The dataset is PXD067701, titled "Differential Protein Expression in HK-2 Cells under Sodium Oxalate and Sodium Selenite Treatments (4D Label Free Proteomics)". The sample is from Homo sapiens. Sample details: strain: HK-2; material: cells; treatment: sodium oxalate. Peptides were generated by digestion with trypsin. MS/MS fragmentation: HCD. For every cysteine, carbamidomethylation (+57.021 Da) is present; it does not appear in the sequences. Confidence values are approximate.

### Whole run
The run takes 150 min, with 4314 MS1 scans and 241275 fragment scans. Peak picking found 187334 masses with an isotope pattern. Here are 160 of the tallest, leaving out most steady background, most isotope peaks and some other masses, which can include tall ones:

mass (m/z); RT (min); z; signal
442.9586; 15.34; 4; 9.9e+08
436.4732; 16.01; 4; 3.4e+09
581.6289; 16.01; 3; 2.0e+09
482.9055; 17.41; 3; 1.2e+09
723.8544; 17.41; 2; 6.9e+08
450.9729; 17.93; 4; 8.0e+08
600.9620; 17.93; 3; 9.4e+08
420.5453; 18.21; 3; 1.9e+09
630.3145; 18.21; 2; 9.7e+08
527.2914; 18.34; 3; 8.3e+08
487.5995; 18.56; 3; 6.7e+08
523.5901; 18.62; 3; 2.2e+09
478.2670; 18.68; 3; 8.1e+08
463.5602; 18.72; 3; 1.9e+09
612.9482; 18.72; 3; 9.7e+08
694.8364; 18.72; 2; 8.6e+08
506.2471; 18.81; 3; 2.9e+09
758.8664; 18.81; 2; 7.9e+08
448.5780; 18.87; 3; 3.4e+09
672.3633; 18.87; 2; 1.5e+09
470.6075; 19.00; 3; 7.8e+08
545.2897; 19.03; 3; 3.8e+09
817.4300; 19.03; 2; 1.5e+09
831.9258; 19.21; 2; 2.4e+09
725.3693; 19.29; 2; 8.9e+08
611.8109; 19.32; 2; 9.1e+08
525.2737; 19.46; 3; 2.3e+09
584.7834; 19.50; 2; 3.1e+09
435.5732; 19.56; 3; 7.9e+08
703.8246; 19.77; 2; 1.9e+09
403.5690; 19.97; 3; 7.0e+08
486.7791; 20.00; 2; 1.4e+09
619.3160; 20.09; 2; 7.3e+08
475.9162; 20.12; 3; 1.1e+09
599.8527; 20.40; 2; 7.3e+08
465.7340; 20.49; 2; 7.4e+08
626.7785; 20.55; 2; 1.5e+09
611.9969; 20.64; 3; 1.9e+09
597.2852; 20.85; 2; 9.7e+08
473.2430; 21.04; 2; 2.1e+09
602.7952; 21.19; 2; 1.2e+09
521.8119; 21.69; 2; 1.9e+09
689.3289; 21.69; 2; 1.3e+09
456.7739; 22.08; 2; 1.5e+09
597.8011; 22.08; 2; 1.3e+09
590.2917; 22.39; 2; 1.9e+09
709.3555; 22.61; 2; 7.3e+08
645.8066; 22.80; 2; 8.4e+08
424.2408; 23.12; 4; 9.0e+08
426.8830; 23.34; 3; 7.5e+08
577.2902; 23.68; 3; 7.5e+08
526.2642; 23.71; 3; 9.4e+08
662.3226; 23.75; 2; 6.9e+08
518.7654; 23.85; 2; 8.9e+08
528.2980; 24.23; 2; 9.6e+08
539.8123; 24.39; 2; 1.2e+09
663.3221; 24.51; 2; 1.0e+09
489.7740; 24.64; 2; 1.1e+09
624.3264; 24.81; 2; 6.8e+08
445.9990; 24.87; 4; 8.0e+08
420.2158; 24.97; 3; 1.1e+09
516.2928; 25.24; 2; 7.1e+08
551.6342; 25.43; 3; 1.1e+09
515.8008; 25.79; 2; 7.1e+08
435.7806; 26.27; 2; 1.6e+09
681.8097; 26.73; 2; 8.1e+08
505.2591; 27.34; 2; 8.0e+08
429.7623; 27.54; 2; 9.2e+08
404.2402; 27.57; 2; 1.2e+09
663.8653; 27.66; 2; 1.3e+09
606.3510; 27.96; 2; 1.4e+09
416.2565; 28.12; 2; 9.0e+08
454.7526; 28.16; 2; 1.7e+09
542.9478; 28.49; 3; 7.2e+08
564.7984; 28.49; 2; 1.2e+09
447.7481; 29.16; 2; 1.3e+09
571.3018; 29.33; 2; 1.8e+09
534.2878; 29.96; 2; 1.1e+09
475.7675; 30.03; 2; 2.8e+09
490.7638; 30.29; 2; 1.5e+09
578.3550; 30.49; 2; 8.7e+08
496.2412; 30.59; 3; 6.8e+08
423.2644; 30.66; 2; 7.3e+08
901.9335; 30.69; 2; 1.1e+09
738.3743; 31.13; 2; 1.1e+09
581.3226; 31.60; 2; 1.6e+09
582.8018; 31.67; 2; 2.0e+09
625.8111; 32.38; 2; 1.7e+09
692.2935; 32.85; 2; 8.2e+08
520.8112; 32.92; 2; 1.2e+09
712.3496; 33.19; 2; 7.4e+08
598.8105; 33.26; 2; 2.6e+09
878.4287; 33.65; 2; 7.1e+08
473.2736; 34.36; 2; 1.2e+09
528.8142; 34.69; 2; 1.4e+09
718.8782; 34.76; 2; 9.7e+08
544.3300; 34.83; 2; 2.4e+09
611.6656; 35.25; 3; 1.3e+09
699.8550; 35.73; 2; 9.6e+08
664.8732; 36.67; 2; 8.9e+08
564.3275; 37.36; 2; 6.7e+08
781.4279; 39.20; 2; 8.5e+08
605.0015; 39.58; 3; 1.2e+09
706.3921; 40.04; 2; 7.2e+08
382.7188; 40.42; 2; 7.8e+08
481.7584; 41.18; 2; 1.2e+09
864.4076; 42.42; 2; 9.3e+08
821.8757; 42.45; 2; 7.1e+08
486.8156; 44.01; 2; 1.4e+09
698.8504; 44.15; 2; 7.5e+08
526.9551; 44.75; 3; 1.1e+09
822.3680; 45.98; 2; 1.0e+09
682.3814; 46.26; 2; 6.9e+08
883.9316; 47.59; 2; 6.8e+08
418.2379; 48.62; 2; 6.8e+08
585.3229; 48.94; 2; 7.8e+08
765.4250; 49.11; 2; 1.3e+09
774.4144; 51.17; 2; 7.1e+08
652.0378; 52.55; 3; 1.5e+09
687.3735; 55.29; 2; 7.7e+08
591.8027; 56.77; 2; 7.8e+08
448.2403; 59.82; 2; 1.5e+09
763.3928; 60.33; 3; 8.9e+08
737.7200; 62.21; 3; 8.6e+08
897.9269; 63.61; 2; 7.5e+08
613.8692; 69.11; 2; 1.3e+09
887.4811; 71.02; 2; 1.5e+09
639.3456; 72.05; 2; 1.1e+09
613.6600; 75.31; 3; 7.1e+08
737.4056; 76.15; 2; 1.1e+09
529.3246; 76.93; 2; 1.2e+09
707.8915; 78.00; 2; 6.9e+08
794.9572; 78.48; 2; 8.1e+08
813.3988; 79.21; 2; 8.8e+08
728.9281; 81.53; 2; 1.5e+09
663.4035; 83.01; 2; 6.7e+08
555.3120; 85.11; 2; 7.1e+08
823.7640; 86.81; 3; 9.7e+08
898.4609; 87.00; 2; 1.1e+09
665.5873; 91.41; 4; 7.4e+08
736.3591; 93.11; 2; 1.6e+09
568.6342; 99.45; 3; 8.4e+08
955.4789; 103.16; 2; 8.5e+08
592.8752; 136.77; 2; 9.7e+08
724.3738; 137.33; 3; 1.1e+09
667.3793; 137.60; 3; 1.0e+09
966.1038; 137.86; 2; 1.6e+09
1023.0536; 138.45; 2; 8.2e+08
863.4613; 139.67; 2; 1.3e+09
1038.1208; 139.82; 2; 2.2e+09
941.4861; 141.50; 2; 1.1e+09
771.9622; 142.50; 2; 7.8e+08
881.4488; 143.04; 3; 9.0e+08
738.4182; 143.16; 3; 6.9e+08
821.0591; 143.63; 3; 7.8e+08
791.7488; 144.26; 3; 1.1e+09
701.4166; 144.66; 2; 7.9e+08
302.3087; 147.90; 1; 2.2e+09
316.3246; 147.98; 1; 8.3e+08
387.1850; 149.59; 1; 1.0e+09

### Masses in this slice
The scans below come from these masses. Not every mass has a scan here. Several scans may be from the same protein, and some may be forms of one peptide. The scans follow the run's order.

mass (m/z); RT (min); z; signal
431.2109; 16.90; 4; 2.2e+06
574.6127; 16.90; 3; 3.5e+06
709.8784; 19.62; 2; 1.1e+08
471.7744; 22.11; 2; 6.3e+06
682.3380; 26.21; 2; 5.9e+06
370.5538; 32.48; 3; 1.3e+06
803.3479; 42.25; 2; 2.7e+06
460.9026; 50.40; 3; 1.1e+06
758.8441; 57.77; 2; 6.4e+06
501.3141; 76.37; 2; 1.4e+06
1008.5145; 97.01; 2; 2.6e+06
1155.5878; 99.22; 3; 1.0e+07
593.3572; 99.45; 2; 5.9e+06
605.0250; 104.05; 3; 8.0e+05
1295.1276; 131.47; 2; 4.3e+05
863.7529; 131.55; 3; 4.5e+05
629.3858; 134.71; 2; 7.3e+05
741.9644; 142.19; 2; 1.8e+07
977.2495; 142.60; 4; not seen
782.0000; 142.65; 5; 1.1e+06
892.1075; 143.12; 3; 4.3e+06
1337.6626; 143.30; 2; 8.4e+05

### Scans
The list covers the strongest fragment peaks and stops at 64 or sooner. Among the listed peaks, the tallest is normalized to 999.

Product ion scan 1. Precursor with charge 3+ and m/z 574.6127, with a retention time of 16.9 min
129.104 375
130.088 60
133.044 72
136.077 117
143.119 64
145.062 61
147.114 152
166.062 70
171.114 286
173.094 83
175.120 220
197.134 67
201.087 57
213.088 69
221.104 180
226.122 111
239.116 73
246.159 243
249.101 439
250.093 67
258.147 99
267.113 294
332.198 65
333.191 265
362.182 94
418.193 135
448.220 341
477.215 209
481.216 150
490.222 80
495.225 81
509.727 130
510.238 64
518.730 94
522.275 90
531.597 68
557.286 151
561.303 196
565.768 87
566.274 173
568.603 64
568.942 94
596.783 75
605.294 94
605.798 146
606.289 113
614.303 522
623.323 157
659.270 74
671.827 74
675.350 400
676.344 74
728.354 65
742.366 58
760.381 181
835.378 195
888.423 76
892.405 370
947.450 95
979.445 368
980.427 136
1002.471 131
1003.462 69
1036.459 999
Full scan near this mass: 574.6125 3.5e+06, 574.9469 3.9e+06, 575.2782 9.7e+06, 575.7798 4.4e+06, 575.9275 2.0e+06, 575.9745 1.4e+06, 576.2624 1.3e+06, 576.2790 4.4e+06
Peaks accounted for: 175.12: y_1, 246.16: y_2, 522.28: y_4, 623.32: y_5, 760.38: y_6, 888.42: y_7, 1002.47: y_8, 565.77: y_9(2+), 614.30: y_10(2+), 671.83: y_11(2+), 728.35: y_12(2+), 531.60: y_13(3+), 267.11: b_2, 495.23: b_4, 605.29: y_5-H2O, 606.29: y_5-NH3, 742.37: y_6-H2O, 605.80: y_10-NH3(2+), 249.10: b_2-H2O, 362.18: b_3-H2O, 477.22: b_4-H2O, 239.12: a_2, 568.60: precursor-H2O(3+), 568.94: precursor-NH3(3+), 481.22: int NQHT
Proposed sequence: EHLDPQNQHTFEAR, 99%
Source protein: Nucleobindin-1 (NUCB1, Q02818)

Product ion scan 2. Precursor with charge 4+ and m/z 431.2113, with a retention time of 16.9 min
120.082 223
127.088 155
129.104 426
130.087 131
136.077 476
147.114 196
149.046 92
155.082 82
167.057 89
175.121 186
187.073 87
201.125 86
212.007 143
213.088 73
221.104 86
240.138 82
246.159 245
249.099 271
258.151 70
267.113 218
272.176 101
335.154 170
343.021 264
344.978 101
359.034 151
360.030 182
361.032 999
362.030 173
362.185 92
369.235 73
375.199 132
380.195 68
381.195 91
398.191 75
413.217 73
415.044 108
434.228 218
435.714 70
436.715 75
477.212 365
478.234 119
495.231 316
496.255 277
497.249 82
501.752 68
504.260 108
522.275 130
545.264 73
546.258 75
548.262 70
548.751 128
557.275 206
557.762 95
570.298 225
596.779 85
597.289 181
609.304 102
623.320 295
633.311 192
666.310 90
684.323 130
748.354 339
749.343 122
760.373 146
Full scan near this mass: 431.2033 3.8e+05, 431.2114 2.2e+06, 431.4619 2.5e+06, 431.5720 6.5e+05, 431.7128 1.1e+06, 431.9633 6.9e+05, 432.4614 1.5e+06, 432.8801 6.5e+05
Same neutral mass as scan 1, in a different charge state and at about the same time. Shared peaks include that scan's b_2, b_4, y_1, y_2, y_4, y_5 and y_6.
Peaks accounted for: 175.12: y_1, 246.16: y_2, 375.20: y_3, 522.28: y_4, 623.32: y_5, 760.37: y_6, 501.75: y_8(2+), 267.11: b_2, 380.20: b_3, 495.23: b_4, 504.26: y_4-H2O, 435.71: y_7-H2O(2+), 249.10: b_2-H2O, 362.19: b_3-H2O, 477.21: b_4-H2O, 120.08: imm(F)
Proposed sequence: EHLDPQNQHTFEAR, 99%
Source protein: Nucleobindin-1 (NUCB1, Q02818)

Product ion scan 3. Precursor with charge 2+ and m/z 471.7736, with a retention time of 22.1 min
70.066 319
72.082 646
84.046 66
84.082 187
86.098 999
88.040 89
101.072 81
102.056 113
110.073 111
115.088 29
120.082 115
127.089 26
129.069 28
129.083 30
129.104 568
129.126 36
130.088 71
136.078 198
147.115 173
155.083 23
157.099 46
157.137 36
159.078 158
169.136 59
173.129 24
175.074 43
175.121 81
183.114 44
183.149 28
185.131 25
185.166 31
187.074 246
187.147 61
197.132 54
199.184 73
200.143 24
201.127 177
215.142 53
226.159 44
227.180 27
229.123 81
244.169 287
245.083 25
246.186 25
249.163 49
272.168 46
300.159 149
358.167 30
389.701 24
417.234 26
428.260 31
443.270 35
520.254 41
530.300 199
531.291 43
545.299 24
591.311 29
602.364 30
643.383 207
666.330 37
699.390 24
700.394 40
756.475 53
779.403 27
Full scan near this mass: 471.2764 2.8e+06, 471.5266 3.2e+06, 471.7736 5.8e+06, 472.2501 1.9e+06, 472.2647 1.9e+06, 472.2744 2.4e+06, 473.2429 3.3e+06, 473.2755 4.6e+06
Peaks accounted for: 147.12: y_1, 244.17: y_2, 443.27: y_4, 530.30: y_5, 643.38: y_6, 756.48: y_7, 187.07: b_2, 300.16: b_3, 129.10: y_1-H2O, 130.09: y_1-NH3, 226.16: y_2-H2O, 779.40: b_8-NH3, 88.04: a_1, 159.08: a_2, 272.17: a_3, 157.14: int AL-CO, 183.11: int LS-H2O, 185.13: int AL, 199.18: int LL-CO, 201.13: int LS, 227.18: int LL, 70.07: imm(P), 84.05: imm(Q-NH3), 84.08: imm(K-NH3), 86.10: imm(L/I), 101.07: imm(Q)
Proposed sequence: DALLSAQPK, 99%
Source protein: UDP-glucose:glycoprotein glucosyltransferase 1 (UGGT1, Q9NYU2)

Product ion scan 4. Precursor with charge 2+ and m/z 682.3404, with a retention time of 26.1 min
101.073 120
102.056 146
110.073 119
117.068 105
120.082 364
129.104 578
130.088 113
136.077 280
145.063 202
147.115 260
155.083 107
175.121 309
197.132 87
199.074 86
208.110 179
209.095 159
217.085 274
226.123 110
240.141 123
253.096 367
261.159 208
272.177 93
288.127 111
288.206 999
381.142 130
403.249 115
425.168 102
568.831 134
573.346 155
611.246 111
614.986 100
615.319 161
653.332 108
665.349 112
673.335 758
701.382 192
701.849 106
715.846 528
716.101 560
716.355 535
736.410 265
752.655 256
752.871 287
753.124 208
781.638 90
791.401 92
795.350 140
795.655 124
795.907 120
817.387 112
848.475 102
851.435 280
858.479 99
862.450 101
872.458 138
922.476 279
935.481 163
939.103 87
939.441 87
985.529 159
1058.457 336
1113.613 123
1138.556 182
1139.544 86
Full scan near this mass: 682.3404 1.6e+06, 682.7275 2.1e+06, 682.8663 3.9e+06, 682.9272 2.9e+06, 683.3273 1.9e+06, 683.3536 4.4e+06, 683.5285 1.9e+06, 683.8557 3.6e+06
Peaks accounted for: 175.12: y_1, 288.21: y_2, 573.35: y_5, 736.41: y_6, 851.44: y_7, 922.48: y_8, 1138.56: y_10, 226.12: b_2, 208.11: b_2-H2O, 209.10: b_2-NH3, 425.17: b_4-NH3, 611.25: b_6-NH3, 1058.46: b_10-H2O, 101.07: a_1, 673.34: precursor-H2O(2+), 102.06: imm(E), 136.08: imm(Y)
Proposed sequence: QPSEADYAVDIR, 99%
Source protein: UDP-glucose:glycoprotein glucosyltransferase 1 (UGGT1, Q9NYU2)

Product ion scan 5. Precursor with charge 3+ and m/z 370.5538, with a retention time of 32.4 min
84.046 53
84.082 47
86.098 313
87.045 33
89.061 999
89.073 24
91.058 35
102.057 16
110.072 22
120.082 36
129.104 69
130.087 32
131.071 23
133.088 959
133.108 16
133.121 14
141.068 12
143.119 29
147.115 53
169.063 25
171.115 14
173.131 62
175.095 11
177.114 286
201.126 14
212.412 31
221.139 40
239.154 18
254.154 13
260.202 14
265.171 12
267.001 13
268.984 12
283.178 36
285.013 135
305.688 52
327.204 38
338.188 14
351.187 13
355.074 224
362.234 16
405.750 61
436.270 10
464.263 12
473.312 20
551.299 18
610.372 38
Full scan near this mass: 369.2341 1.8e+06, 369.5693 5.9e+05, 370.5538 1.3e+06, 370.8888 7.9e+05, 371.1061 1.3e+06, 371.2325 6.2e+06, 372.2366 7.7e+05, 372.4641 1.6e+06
Peaks accounted for: 147.12: y_1, 260.20: y_2, 473.31: y_4, 610.37: y_5, 305.69: y_5(2+), 362.23: y_6(2+), 405.75: y_7(2+), 129.10: y_1-H2O, 130.09: y_1-NH3, 169.06: b_2-H2O, 102.06: a_1, 84.05: imm(E-H2O), 84.08: imm(K-NH3), 86.10: imm(L/I), 110.07: imm(H)
Proposed sequence: EGLSLHNVLK, 95%
Source protein: UDP-glucose:glycoprotein glucosyltransferase 1 (UGGT1, Q9NYU2)

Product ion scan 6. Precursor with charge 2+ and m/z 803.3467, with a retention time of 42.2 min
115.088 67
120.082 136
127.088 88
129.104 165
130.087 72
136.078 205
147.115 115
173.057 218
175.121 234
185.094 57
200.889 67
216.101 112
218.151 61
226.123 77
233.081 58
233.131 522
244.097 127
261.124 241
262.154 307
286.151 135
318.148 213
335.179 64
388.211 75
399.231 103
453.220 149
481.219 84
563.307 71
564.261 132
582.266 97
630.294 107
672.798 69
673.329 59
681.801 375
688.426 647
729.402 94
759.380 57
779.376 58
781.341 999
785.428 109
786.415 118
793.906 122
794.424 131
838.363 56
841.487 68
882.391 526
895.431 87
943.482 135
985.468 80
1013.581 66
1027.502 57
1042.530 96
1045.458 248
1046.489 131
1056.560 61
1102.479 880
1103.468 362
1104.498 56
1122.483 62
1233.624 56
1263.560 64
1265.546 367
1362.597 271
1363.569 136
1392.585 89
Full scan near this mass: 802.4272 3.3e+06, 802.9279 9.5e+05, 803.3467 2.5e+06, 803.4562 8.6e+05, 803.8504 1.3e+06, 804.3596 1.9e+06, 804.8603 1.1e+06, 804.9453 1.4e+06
Peaks accounted for: 175.12: y_1, 262.15: y_2, 781.34: y_6, 882.39: y_7, 1045.46: y_8, 1102.48: y_9, 1265.55: y_10, 1362.60: y_11, 681.80: y_11(2+), 173.06: b_2, 244.10: b_3, 672.80: y_11-H2O(2+), 216.10: a_3, 226.12: int GAP, 318.15: int PYG, 582.27: int PYGYT, 120.08: imm(F), 136.08: imm(Y)
Proposed sequence: DGAPYGYTPFCDSR, 99%
Source protein: UDP-glucose:glycoprotein glucosyltransferase 1 (UGGT1, Q9NYU2) (or a close relative)

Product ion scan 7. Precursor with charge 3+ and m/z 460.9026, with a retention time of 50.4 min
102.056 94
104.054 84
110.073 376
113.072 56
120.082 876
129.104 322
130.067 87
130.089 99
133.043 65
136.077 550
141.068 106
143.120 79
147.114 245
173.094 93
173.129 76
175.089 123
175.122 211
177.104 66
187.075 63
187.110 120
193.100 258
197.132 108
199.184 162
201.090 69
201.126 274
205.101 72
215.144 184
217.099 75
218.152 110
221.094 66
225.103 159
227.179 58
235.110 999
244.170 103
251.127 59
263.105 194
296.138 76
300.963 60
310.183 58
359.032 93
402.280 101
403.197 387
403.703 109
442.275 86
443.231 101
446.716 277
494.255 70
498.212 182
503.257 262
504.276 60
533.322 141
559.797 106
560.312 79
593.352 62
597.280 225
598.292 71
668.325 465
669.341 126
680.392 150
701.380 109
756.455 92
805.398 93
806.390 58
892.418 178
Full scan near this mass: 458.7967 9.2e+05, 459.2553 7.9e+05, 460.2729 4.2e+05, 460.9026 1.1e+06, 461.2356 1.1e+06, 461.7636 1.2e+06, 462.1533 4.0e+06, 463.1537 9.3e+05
Peaks accounted for: 175.12: y_1, 498.21: y_3, 597.28: y_4, 668.33: y_5, 403.20: y_6(2+), 892.42: y_7, 446.72: y_7(2+), 503.26: y_8(2+), 559.80: y_9(2+), 263.11: b_2, 494.26: y_8-H2O(2+), 235.11: a_2, 173.13: int LS-CO, 199.18: int IL-CO, 201.13: int LS, 227.18: int IL, 296.14: int SHA, 110.07: imm(H), 120.08: imm(F), 133.04: imm(C(cam)), 136.08: imm(Y)
Proposed sequence: DFILSHAVYCR, 99%
Source protein: UDP-glucose:glycoprotein glucosyltransferase 1 (UGGT1, Q9NYU2)

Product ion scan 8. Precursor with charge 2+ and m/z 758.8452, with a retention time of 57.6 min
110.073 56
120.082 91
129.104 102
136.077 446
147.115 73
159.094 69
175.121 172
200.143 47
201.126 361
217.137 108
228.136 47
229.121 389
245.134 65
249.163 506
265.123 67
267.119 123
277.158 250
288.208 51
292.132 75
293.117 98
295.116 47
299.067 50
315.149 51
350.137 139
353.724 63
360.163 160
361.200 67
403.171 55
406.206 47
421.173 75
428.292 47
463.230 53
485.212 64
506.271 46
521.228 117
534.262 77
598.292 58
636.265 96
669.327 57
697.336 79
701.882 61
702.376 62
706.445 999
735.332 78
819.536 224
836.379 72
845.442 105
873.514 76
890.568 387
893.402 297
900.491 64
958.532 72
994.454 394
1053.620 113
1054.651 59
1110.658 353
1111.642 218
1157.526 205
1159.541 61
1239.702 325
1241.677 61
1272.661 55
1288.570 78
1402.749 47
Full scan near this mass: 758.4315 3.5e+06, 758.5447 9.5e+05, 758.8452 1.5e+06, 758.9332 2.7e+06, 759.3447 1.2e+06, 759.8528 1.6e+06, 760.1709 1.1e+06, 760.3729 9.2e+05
Peaks accounted for: 175.12: y_1, 361.20: y_2, 521.23: y_3, 636.27: y_4, 735.33: y_5, 836.38: y_6, 893.40: y_7, 994.45: y_8, 1157.53: y_9, 1288.57: y_10, 229.12: b_2, 360.16: b_3, 201.13: a_2, 136.08: imm(Y), 159.09: imm(W)
Proposed sequence: DIMYTGTVDCWR, 99%
Source protein: ADP/ATP translocase 3 (SLC25A6, P12236) (or a close relative)

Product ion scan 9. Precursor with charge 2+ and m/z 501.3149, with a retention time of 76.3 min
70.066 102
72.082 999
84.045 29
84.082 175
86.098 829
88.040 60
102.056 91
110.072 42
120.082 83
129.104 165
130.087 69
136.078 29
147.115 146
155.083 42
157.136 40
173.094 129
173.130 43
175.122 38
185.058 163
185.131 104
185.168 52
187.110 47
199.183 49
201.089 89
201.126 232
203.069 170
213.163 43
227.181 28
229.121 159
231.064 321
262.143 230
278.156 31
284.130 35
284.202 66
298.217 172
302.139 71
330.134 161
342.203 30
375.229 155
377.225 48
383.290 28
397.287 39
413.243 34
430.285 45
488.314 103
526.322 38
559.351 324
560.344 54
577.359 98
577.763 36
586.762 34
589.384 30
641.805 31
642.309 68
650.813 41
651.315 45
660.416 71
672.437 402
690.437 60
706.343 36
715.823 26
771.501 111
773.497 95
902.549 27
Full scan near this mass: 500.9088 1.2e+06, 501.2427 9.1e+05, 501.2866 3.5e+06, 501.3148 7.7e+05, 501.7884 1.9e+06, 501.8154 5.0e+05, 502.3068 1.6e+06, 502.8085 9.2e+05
Peaks accounted for: 147.12: y_1, 278.16: y_2, 377.23: y_3, 589.38: y_5, 660.42: y_6, 773.50: y_7, 902.55: y_8, 229.12: b_2, 342.20: b_3, 413.24: b_4, 526.32: b_5, 129.10: y_1-H2O, 130.09: y_1-NH3, 201.13: a_2, 298.22: int LAL, 397.29: int LALV, 72.08: imm(V), 84.05: imm(E-H2O), 84.08: imm(K-NH3), 86.10: imm(L/I), 102.06: imm(E)
Proposed sequence: VELALVVMK, 95%
Source protein: UDP-glucose:glycoprotein glucosyltransferase 1 (UGGT1, Q9NYU2)

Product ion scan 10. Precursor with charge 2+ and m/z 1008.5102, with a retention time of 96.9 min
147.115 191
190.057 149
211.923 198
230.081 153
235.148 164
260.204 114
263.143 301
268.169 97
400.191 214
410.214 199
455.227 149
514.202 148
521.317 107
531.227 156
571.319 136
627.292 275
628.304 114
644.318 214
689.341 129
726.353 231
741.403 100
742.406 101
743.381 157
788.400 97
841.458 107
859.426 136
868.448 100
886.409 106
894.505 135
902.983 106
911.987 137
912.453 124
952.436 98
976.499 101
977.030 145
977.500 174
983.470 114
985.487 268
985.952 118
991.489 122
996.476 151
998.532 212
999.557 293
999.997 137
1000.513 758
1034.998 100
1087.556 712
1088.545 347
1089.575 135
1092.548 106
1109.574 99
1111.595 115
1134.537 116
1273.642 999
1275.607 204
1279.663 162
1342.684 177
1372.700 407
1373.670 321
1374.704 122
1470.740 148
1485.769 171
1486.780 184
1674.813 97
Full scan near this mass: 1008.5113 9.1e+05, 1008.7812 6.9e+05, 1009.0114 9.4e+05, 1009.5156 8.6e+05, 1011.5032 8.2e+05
Peaks accounted for: 147.12: y_1, 1000.51: y_9, 1087.56: y_10, 1273.64: y_11, 1372.70: y_12, 1485.77: y_13, 230.08: b_2, 400.19: b_4, 531.23: b_5, 644.32: b_6, 743.38: b_7, 886.41: y_8-NH3, 983.47: y_9-NH3, 628.30: y_11-H2O(2+), 514.20: b_5-NH3, 627.29: b_6-NH3, 726.35: b_7-NH3, 912.45: b_8-NH3, 1000.00: precursor-NH3(2+), 1486.78: y_13 iso1
Proposed sequence: DNLGMLVWSPNQNLSEAK, 90%
Source protein: REST corepressor 1 (RCOR1, Q9UKL0)

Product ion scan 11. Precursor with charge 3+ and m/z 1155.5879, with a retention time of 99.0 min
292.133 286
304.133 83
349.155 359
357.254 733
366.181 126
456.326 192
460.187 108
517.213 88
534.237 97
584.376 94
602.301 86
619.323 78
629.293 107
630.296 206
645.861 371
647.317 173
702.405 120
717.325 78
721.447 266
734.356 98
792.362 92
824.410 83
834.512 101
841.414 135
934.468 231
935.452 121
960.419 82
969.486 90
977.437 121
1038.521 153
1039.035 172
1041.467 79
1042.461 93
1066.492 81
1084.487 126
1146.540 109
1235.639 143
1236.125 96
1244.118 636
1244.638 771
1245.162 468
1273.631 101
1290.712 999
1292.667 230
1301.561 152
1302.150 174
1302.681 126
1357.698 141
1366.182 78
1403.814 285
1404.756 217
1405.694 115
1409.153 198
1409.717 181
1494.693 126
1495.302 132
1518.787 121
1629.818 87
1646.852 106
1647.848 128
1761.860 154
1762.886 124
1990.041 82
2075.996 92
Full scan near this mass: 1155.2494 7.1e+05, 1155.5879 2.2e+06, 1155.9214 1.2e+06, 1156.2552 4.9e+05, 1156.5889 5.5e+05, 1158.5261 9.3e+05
Peaks accounted for: 357.25: y_3, 456.33: y_4, 584.38: y_5, 721.45: y_6, 834.51: y_7, 1290.71: y_11, 645.86: y_11(2+), 1403.81: y_12, 702.41: y_12(2+), 1518.79: y_13, 1647.85: y_14, 1762.89: y_15, 1990.04: y_17, 1039.04: y_18(2+), 1244.64: y_22(2+), 1302.15: y_23(2+), 1366.18: y_24(2+), 1409.72: y_25(2+), 349.16: b_3, 534.24: b_5, 647.32: b_6, 734.36: b_7, 977.44: b_9, 1629.82: y_14-H2O, 1235.64: y_22-H2O(2+), 1236.13: y_22-NH3(2+), 1357.70: y_24-NH3(2+), 460.19: b_4-NH3, 517.21: b_5-NH3, 629.29: b_6-H2O, 630.30: b_6-NH3, 717.33: b_7-NH3, 960.42: b_9-NH3, 619.32: a_6, 292.13: int QY
Proposed sequence: GQYQGLSQDPNSLSNLDQ[Deamidated]DLPNNMIHQVPIK, 70%; else GQYQGLSQDPNSLSN[Deamidated]LDQDLPNNMIHQVPIK, 10%
Too few site-determining ions to place the modification firmly.
Source protein: UDP-glucose:glycoprotein glucosyltransferase 1 (UGGT1, Q9NYU2), if the peptide is right

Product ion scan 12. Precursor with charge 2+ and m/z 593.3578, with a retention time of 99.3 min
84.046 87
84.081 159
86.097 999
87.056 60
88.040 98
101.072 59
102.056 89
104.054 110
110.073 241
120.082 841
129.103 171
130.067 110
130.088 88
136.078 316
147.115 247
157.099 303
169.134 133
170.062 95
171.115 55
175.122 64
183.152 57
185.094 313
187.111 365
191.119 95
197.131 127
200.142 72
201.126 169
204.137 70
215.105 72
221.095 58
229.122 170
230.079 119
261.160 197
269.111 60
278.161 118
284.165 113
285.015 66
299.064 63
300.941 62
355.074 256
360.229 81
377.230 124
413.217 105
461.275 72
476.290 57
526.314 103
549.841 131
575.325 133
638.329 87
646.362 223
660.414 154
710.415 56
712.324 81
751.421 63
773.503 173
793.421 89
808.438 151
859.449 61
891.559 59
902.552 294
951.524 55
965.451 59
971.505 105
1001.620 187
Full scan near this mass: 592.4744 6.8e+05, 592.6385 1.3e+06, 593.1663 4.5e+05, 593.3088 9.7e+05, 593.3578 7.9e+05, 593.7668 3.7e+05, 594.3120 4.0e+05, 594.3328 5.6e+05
Relative to scan 9, this peptide measures about 184.09 Da heavier. The peaks in common include that scan's y_1, y_2, y_3, y_6, y_7 and y_8. Moved by the same mass: that scan's b_5 to 710.42 (b_7 here).
Peaks accounted for: 147.12: y_1, 278.16: y_2, 377.23: y_3, 476.29: y_4, 660.41: y_6, 773.50: y_7, 902.55: y_8, 1001.62: y_9, 549.84: y_10(2+), 185.09: b_2, 284.17: b_3, 710.42: b_7, 129.10: y_1-H2O, 130.09: y_1-NH3, 157.10: a_2, 84.05: imm(E-H2O), 84.08: imm(K-NH3), 86.10: imm(L/I), 102.06: imm(E), 104.05: imm(M)
Proposed sequence: SPVELALVVMK, 99%
Source protein: UDP-glucose:glycoprotein glucosyltransferase 1 (UGGT1, Q9NYU2)

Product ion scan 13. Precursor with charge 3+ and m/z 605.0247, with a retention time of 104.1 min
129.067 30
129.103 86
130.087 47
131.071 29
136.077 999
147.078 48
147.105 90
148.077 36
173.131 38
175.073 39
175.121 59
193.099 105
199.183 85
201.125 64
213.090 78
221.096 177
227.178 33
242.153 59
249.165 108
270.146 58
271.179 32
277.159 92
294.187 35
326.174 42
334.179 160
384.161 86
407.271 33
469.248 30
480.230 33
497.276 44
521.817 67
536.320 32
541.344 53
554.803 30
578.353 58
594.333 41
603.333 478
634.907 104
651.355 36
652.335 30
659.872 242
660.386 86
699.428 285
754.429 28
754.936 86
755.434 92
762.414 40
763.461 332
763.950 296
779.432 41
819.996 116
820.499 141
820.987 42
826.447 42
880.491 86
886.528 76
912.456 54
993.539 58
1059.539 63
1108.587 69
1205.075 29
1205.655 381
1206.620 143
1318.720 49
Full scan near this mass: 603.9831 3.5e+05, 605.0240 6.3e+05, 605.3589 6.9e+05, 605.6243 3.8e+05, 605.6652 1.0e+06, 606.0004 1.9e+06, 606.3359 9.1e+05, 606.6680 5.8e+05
Peaks accounted for: 175.12: y_1, 541.34: y_5, 271.18: y_5(2+), 886.53: y_8, 521.82: y_9(2+), 578.35: y_10(2+), 634.91: y_11(2+), 699.43: y_12(2+), 763.46: y_13(2+), 820.00: y_14(2+), 175.07: b_2, 754.94: y_13-NH3(2+), 270.15: b_3-H2O, 1108.59: b_10-NH3, 554.80: b_10-NH3(2+), 754.43: b_14-H2O(2+), 147.08: a_2, 755.43: y_13-NH3(2+) iso1, 820.50: y_14(2+) iso1
Proposed sequence: SSLQELLRPTFPGVIR, 99%
Source protein: UDP-glucose:glycoprotein glucosyltransferase 1 (UGGT1, Q9NYU2)

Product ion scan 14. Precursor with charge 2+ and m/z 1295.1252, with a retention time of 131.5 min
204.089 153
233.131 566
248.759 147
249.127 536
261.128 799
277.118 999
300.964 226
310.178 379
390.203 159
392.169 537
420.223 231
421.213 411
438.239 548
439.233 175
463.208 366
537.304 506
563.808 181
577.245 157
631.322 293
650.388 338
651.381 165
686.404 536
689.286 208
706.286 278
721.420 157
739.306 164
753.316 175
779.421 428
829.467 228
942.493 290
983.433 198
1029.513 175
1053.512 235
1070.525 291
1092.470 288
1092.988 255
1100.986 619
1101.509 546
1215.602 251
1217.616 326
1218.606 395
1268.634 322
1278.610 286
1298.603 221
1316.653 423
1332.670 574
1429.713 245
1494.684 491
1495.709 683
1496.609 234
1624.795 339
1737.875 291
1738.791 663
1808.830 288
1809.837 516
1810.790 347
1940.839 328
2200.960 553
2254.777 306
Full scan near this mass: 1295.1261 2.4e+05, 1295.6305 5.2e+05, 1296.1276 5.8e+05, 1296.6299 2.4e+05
Peaks accounted for: 310.18: y_2, 438.24: y_3, 537.30: y_4, 650.39: y_5, 779.42: y_6, 942.49: y_7, 1217.62: y_9, 1808.83: y_14, 277.12: b_2, 390.20: b_3, 1810.79: b_14, 420.22: y_3-H2O, 421.21: y_3-NH3, 1053.51: y_8-NH3, 249.13: a_2, 577.25: int PYMAN, 706.29: int PYMANE, 1809.84: y_14 iso1
Proposed sequence: EFIPYMANEYNFQYELVQYK, 99%
Source protein: UDP-glucose:glycoprotein glucosyltransferase 1 (UGGT1, Q9NYU2)

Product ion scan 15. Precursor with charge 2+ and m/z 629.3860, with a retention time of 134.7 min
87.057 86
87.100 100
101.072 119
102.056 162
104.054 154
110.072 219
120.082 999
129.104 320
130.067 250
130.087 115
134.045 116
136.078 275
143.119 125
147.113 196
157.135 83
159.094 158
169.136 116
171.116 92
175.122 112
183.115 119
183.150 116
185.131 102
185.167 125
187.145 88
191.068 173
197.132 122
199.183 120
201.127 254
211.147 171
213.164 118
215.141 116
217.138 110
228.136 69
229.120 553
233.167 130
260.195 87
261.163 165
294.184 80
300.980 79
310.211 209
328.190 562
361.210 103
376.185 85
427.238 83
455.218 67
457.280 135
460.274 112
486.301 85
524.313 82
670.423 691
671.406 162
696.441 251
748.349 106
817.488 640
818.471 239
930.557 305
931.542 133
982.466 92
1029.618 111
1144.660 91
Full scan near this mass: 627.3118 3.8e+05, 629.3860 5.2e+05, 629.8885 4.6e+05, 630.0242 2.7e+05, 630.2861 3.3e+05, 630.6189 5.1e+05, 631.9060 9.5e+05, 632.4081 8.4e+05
Peaks accounted for: 147.11: y_1, 361.21: y_3, 460.27: y_4, 670.42: y_6, 817.49: y_7, 930.56: y_8, 1029.62: y_9, 1144.66: y_10, 229.12: b_2, 328.19: b_3, 129.10: y_1-H2O, 130.09: y_1-NH3, 457.28: y_8-NH3(2+), 201.13: a_2, 233.17: int LF-CO, 261.16: int LF, 310.21: int PLV, 524.31: int PLVVD, 120.08: imm(F)
Proposed sequence: LDVLFPLVVDK, 99%
Source protein: UDP-glucose:glycoprotein glucosyltransferase 1 (UGGT1, Q9NYU2)

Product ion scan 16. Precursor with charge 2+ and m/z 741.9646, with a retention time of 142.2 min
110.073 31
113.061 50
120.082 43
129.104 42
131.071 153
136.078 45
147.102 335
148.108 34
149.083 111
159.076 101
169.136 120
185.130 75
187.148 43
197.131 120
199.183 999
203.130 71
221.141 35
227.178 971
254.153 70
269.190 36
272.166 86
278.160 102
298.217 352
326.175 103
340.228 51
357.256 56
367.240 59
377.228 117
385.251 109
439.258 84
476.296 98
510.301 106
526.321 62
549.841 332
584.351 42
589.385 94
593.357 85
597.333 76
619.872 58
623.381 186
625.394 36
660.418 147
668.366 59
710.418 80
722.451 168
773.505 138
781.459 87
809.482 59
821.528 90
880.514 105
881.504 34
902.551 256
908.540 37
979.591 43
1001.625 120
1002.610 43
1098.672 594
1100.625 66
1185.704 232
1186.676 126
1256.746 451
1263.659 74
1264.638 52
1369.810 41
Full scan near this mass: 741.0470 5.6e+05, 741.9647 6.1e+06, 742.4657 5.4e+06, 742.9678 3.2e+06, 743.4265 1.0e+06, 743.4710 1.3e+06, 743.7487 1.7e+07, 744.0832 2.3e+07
Relative to scan 12, this peptide measures about 297.21 Da heavier. The peaks in common include scan 12's y_2, y_3, y_4, y_6, y_7, y_8, y_9 and y_10(2+).
Peaks accounted for: 278.16: y_2, 377.23: y_3, 476.30: y_4, 589.39: y_5, 660.42: y_6, 773.51: y_7, 902.55: y_8, 1001.63: y_9, 1098.67: y_10, 549.84: y_10(2+), 1185.70: y_11, 593.36: y_11(2+), 1256.75: y_12, 227.18: b_2, 298.22: b_3, 385.25: b_4, 710.42: b_7, 129.10: y_1-H2O, 584.35: y_11-H2O(2+), 619.87: y_12-H2O(2+), 367.24: b_4-H2O, 199.18: a_2, 357.26: a_4, 169.14: int PV-CO, 185.13: int LA, 197.13: int PV, 254.15: int LAS-H2O, 272.17: int LAS, 326.18: int PVE, 439.26: int PVEL, 510.30: int PVELA, 623.38: int PVELAL
Proposed sequence: ILASPVELALVVMK, 99%
Source protein: UDP-glucose:glycoprotein glucosyltransferase 1 (UGGT1, Q9NYU2)

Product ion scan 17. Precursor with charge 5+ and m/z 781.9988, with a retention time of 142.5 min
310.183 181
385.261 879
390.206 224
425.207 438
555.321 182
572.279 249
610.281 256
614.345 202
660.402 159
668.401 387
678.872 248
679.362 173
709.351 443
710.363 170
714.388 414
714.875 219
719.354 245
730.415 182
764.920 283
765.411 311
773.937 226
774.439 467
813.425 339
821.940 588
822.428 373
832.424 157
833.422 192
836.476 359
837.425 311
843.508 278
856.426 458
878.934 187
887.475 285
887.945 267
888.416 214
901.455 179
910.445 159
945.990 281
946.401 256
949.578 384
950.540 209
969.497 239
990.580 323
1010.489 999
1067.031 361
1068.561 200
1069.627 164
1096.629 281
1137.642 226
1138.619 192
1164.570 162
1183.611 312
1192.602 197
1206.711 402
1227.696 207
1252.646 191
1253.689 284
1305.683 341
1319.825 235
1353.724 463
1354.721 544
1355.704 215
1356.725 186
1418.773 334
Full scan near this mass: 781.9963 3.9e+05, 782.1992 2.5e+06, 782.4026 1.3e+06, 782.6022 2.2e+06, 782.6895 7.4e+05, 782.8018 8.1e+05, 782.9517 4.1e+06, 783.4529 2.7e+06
Peaks accounted for: 385.26: y_3, 836.48: y_7, 949.58: y_8, 1096.63: y_9, 1227.70: y_10, 614.35: y_10(2+), 1356.73: y_11, 678.87: y_11(2+), 714.39: y_12(2+), 764.92: y_13(2+), 821.94: y_14(2+), 610.28: b_5, 709.35: b_6, 856.43: b_7, 969.50: b_8, 1068.56: b_9, 1183.61: b_10, 910.45: b_16(2+), 1010.49: b_18(2+), 1067.03: b_19(2+), 813.43: y_14-NH3(2+), 878.93: y_15-NH3(2+), 901.46: b_16-H2O(2+)
Proposed sequence: NLHNMVFIVDPAHETTAELMNTAEMFLSNHIPLR, 90%
Source protein: UDP-glucose:glycoprotein glucosyltransferase 1 (UGGT1, Q9NYU2)

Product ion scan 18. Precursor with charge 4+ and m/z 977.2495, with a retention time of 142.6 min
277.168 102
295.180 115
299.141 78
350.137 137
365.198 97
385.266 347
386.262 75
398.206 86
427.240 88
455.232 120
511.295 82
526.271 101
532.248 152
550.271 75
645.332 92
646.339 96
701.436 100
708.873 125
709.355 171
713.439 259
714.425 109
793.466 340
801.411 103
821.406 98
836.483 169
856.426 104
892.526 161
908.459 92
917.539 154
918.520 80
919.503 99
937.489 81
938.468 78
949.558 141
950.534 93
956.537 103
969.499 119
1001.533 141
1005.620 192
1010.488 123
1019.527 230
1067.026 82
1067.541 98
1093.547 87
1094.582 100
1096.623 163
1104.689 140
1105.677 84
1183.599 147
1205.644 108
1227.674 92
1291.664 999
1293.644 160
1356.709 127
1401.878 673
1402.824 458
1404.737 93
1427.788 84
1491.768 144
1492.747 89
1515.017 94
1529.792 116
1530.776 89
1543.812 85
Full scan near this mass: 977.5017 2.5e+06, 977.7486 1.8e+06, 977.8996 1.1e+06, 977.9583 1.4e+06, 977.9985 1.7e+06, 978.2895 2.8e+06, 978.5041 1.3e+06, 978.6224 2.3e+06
The same neutral mass as scan 17, at another charge and at about the same time. Shared peaks include that scan's b_10, b_18(2+), b_19(2+), y_7, y_8, y_9, y_10 and y_11.
Peaks accounted for: 836.48: y_7, 949.56: y_8, 1096.62: y_9, 1227.67: y_10, 1356.71: y_11, 908.46: y_24(3+), 365.20: b_3, 709.36: b_6, 856.43: b_7, 969.50: b_8, 1183.60: b_10, 1010.49: b_18(2+), 1067.03: b_19(2+), 526.27: b_9-NH3(2+)
Proposed sequence: NLHNMVFIVDPAHETTAELMNTAEMFLSNHIPLR, 90%
Source protein: UDP-glucose:glycoprotein glucosyltransferase 1 (UGGT1, Q9NYU2)

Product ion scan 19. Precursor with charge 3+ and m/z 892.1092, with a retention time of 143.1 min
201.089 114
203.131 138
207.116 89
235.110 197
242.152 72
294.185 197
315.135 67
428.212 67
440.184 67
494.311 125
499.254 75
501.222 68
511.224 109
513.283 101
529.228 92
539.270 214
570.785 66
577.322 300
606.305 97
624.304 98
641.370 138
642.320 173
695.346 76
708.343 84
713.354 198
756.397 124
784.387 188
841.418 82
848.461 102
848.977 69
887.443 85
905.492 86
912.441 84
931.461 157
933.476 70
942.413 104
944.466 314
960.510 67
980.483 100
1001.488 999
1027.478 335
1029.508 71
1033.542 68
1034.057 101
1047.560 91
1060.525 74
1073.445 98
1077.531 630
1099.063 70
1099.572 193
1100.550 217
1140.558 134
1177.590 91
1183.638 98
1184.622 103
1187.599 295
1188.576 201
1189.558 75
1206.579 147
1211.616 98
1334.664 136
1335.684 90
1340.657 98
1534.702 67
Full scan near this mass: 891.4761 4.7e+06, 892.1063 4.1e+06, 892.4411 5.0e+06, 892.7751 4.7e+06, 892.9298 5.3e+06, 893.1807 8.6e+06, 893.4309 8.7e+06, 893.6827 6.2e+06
Peaks accounted for: 294.19: y_2, 494.31: y_4, 641.37: y_5, 756.40: y_6, 887.44: y_7, 944.47: y_8, 1001.49: y_9, 1100.55: y_10, 1187.60: y_11, 1334.66: y_12, 1534.70: y_14, 529.23: b_6, 642.32: b_7, 713.35: b_8, 784.39: b_9, 841.42: b_10, 912.44: b_11, 1027.48: b_12, 1140.56: b_13, 1211.62: b_14, 1340.66: b_15, 440.18: b_5-H2O, 511.22: b_6-H2O, 624.30: b_7-H2O, 695.35: b_8-H2O, 201.09: int AE, 207.12: int FS-CO, 235.11: int FS, 315.14: int AGAD
Proposed sequence: EGAAEALAAGADIAEFSVGGMDFSLFK, 99%
Source protein: UDP-glucose:glycoprotein glucosyltransferase 1 (UGGT1, Q9NYU2)

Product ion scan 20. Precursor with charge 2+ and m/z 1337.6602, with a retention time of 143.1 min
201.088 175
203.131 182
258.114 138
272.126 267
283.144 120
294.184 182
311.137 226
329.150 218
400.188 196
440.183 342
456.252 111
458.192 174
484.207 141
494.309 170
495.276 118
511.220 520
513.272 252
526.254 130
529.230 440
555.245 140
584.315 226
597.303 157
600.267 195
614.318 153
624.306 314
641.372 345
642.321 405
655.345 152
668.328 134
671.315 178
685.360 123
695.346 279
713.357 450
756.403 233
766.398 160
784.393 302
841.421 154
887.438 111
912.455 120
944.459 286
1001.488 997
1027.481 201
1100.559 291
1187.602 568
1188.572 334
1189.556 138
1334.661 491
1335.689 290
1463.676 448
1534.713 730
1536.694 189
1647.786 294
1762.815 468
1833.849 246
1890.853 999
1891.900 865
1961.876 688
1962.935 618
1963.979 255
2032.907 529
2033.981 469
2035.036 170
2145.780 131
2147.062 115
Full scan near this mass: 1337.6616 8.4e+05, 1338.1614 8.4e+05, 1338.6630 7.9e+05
Same neutral mass as scan 19, in a different charge state and at about the same time. Recurring here: that scan's y_6, y_7, y_8, y_9, y_10, y_11, y_12 and y_14.
Peaks accounted for: 294.18: y_2, 494.31: y_4, 641.37: y_5, 756.40: y_6, 887.44: y_7, 944.46: y_8, 1001.49: y_9, 1100.56: y_10, 1187.60: y_11, 1334.66: y_12, 1463.68: y_13, 1534.71: y_14, 1762.82: y_16, 258.11: b_3, 329.15: b_4, 458.19: b_5, 529.23: b_6, 642.32: b_7, 713.36: b_8, 784.39: b_9, 841.42: b_10, 912.46: b_11, 1027.48: b_12, 311.14: b_4-H2O, 440.18: b_5-H2O, 511.22: b_6-H2O, 624.31: b_7-H2O, 695.35: b_8-H2O, 614.32: a_7, 685.36: a_8, 201.09: int AE, 272.13: int AAE
Proposed sequence: EGAAEALAAGADIAEFSVGGMDFSLFK, 99%
Source protein: UDP-glucose:glycoprotein glucosyltransferase 1 (UGGT1, Q9NYU2)

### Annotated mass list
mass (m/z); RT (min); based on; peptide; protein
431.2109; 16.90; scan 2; EHLDPQNQHTFEAR; NUCB1
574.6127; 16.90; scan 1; EHLDPQNQHTFEAR; NUCB1
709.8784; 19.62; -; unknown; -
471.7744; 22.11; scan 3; DALLSAQPK; UGGT1
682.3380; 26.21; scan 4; QPSEADYAVDIR; UGGT1
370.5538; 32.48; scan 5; EGLSLHNVLK; UGGT1
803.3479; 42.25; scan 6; DGAPYGYTPFCDSR; UGGT1 (or a close relative)
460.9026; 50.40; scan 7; DFILSHAVYCR; UGGT1
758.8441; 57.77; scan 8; DIMYTGTVDCWR; SLC25A6 (or a close relative)
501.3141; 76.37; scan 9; VELALVVMK; UGGT1
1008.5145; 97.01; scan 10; DNLGMLVWSPNQNLSEAK; RCOR1
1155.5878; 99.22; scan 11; GQYQGLSQDPNSLSNLDQ[Deamidated]DLPNNMIHQVPIK (uncertain); UGGT1, if the peptide is right
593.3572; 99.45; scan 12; SPVELALVVMK; UGGT1
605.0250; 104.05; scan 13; SSLQELLRPTFPGVIR; UGGT1
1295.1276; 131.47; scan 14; EFIPYMANEYNFQYELVQYK; UGGT1
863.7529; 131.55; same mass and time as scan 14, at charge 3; EFIPYMANEYNFQYELVQYK; UGGT1
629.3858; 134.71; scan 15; LDVLFPLVVDK; UGGT1
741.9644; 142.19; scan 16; ILASPVELALVVMK; UGGT1
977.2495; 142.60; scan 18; NLHNMVFIVDPAHETTAELMNTAEMFLSNHIPLR; UGGT1
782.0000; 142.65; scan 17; NLHNMVFIVDPAHETTAELMNTAEMFLSNHIPLR; UGGT1
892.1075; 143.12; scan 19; EGAAEALAAGADIAEFSVGGMDFSLFK; UGGT1
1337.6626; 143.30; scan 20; EGAAEALAAGADIAEFSVGGMDFSLFK; UGGT1

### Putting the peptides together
- Scans 3, 4, 5, 6, 7, 9, 12, 13, 14, 15, 16, 17, 18, 19 and 20: 13 peptides of UDP-glucose:glycoprotein glucosyltransferase 1 (UGGT1, Q9NYU2). These scans cover residues 334-347, 430-439, 443-454, 475-490, 495-528, 836-862, 871-881, 951-959, 1301-1320, 1343-1353 and 1376-1389 of its 1555 residues. 1 of the peptides could also come from a close relative. Scan 11 may belong here too.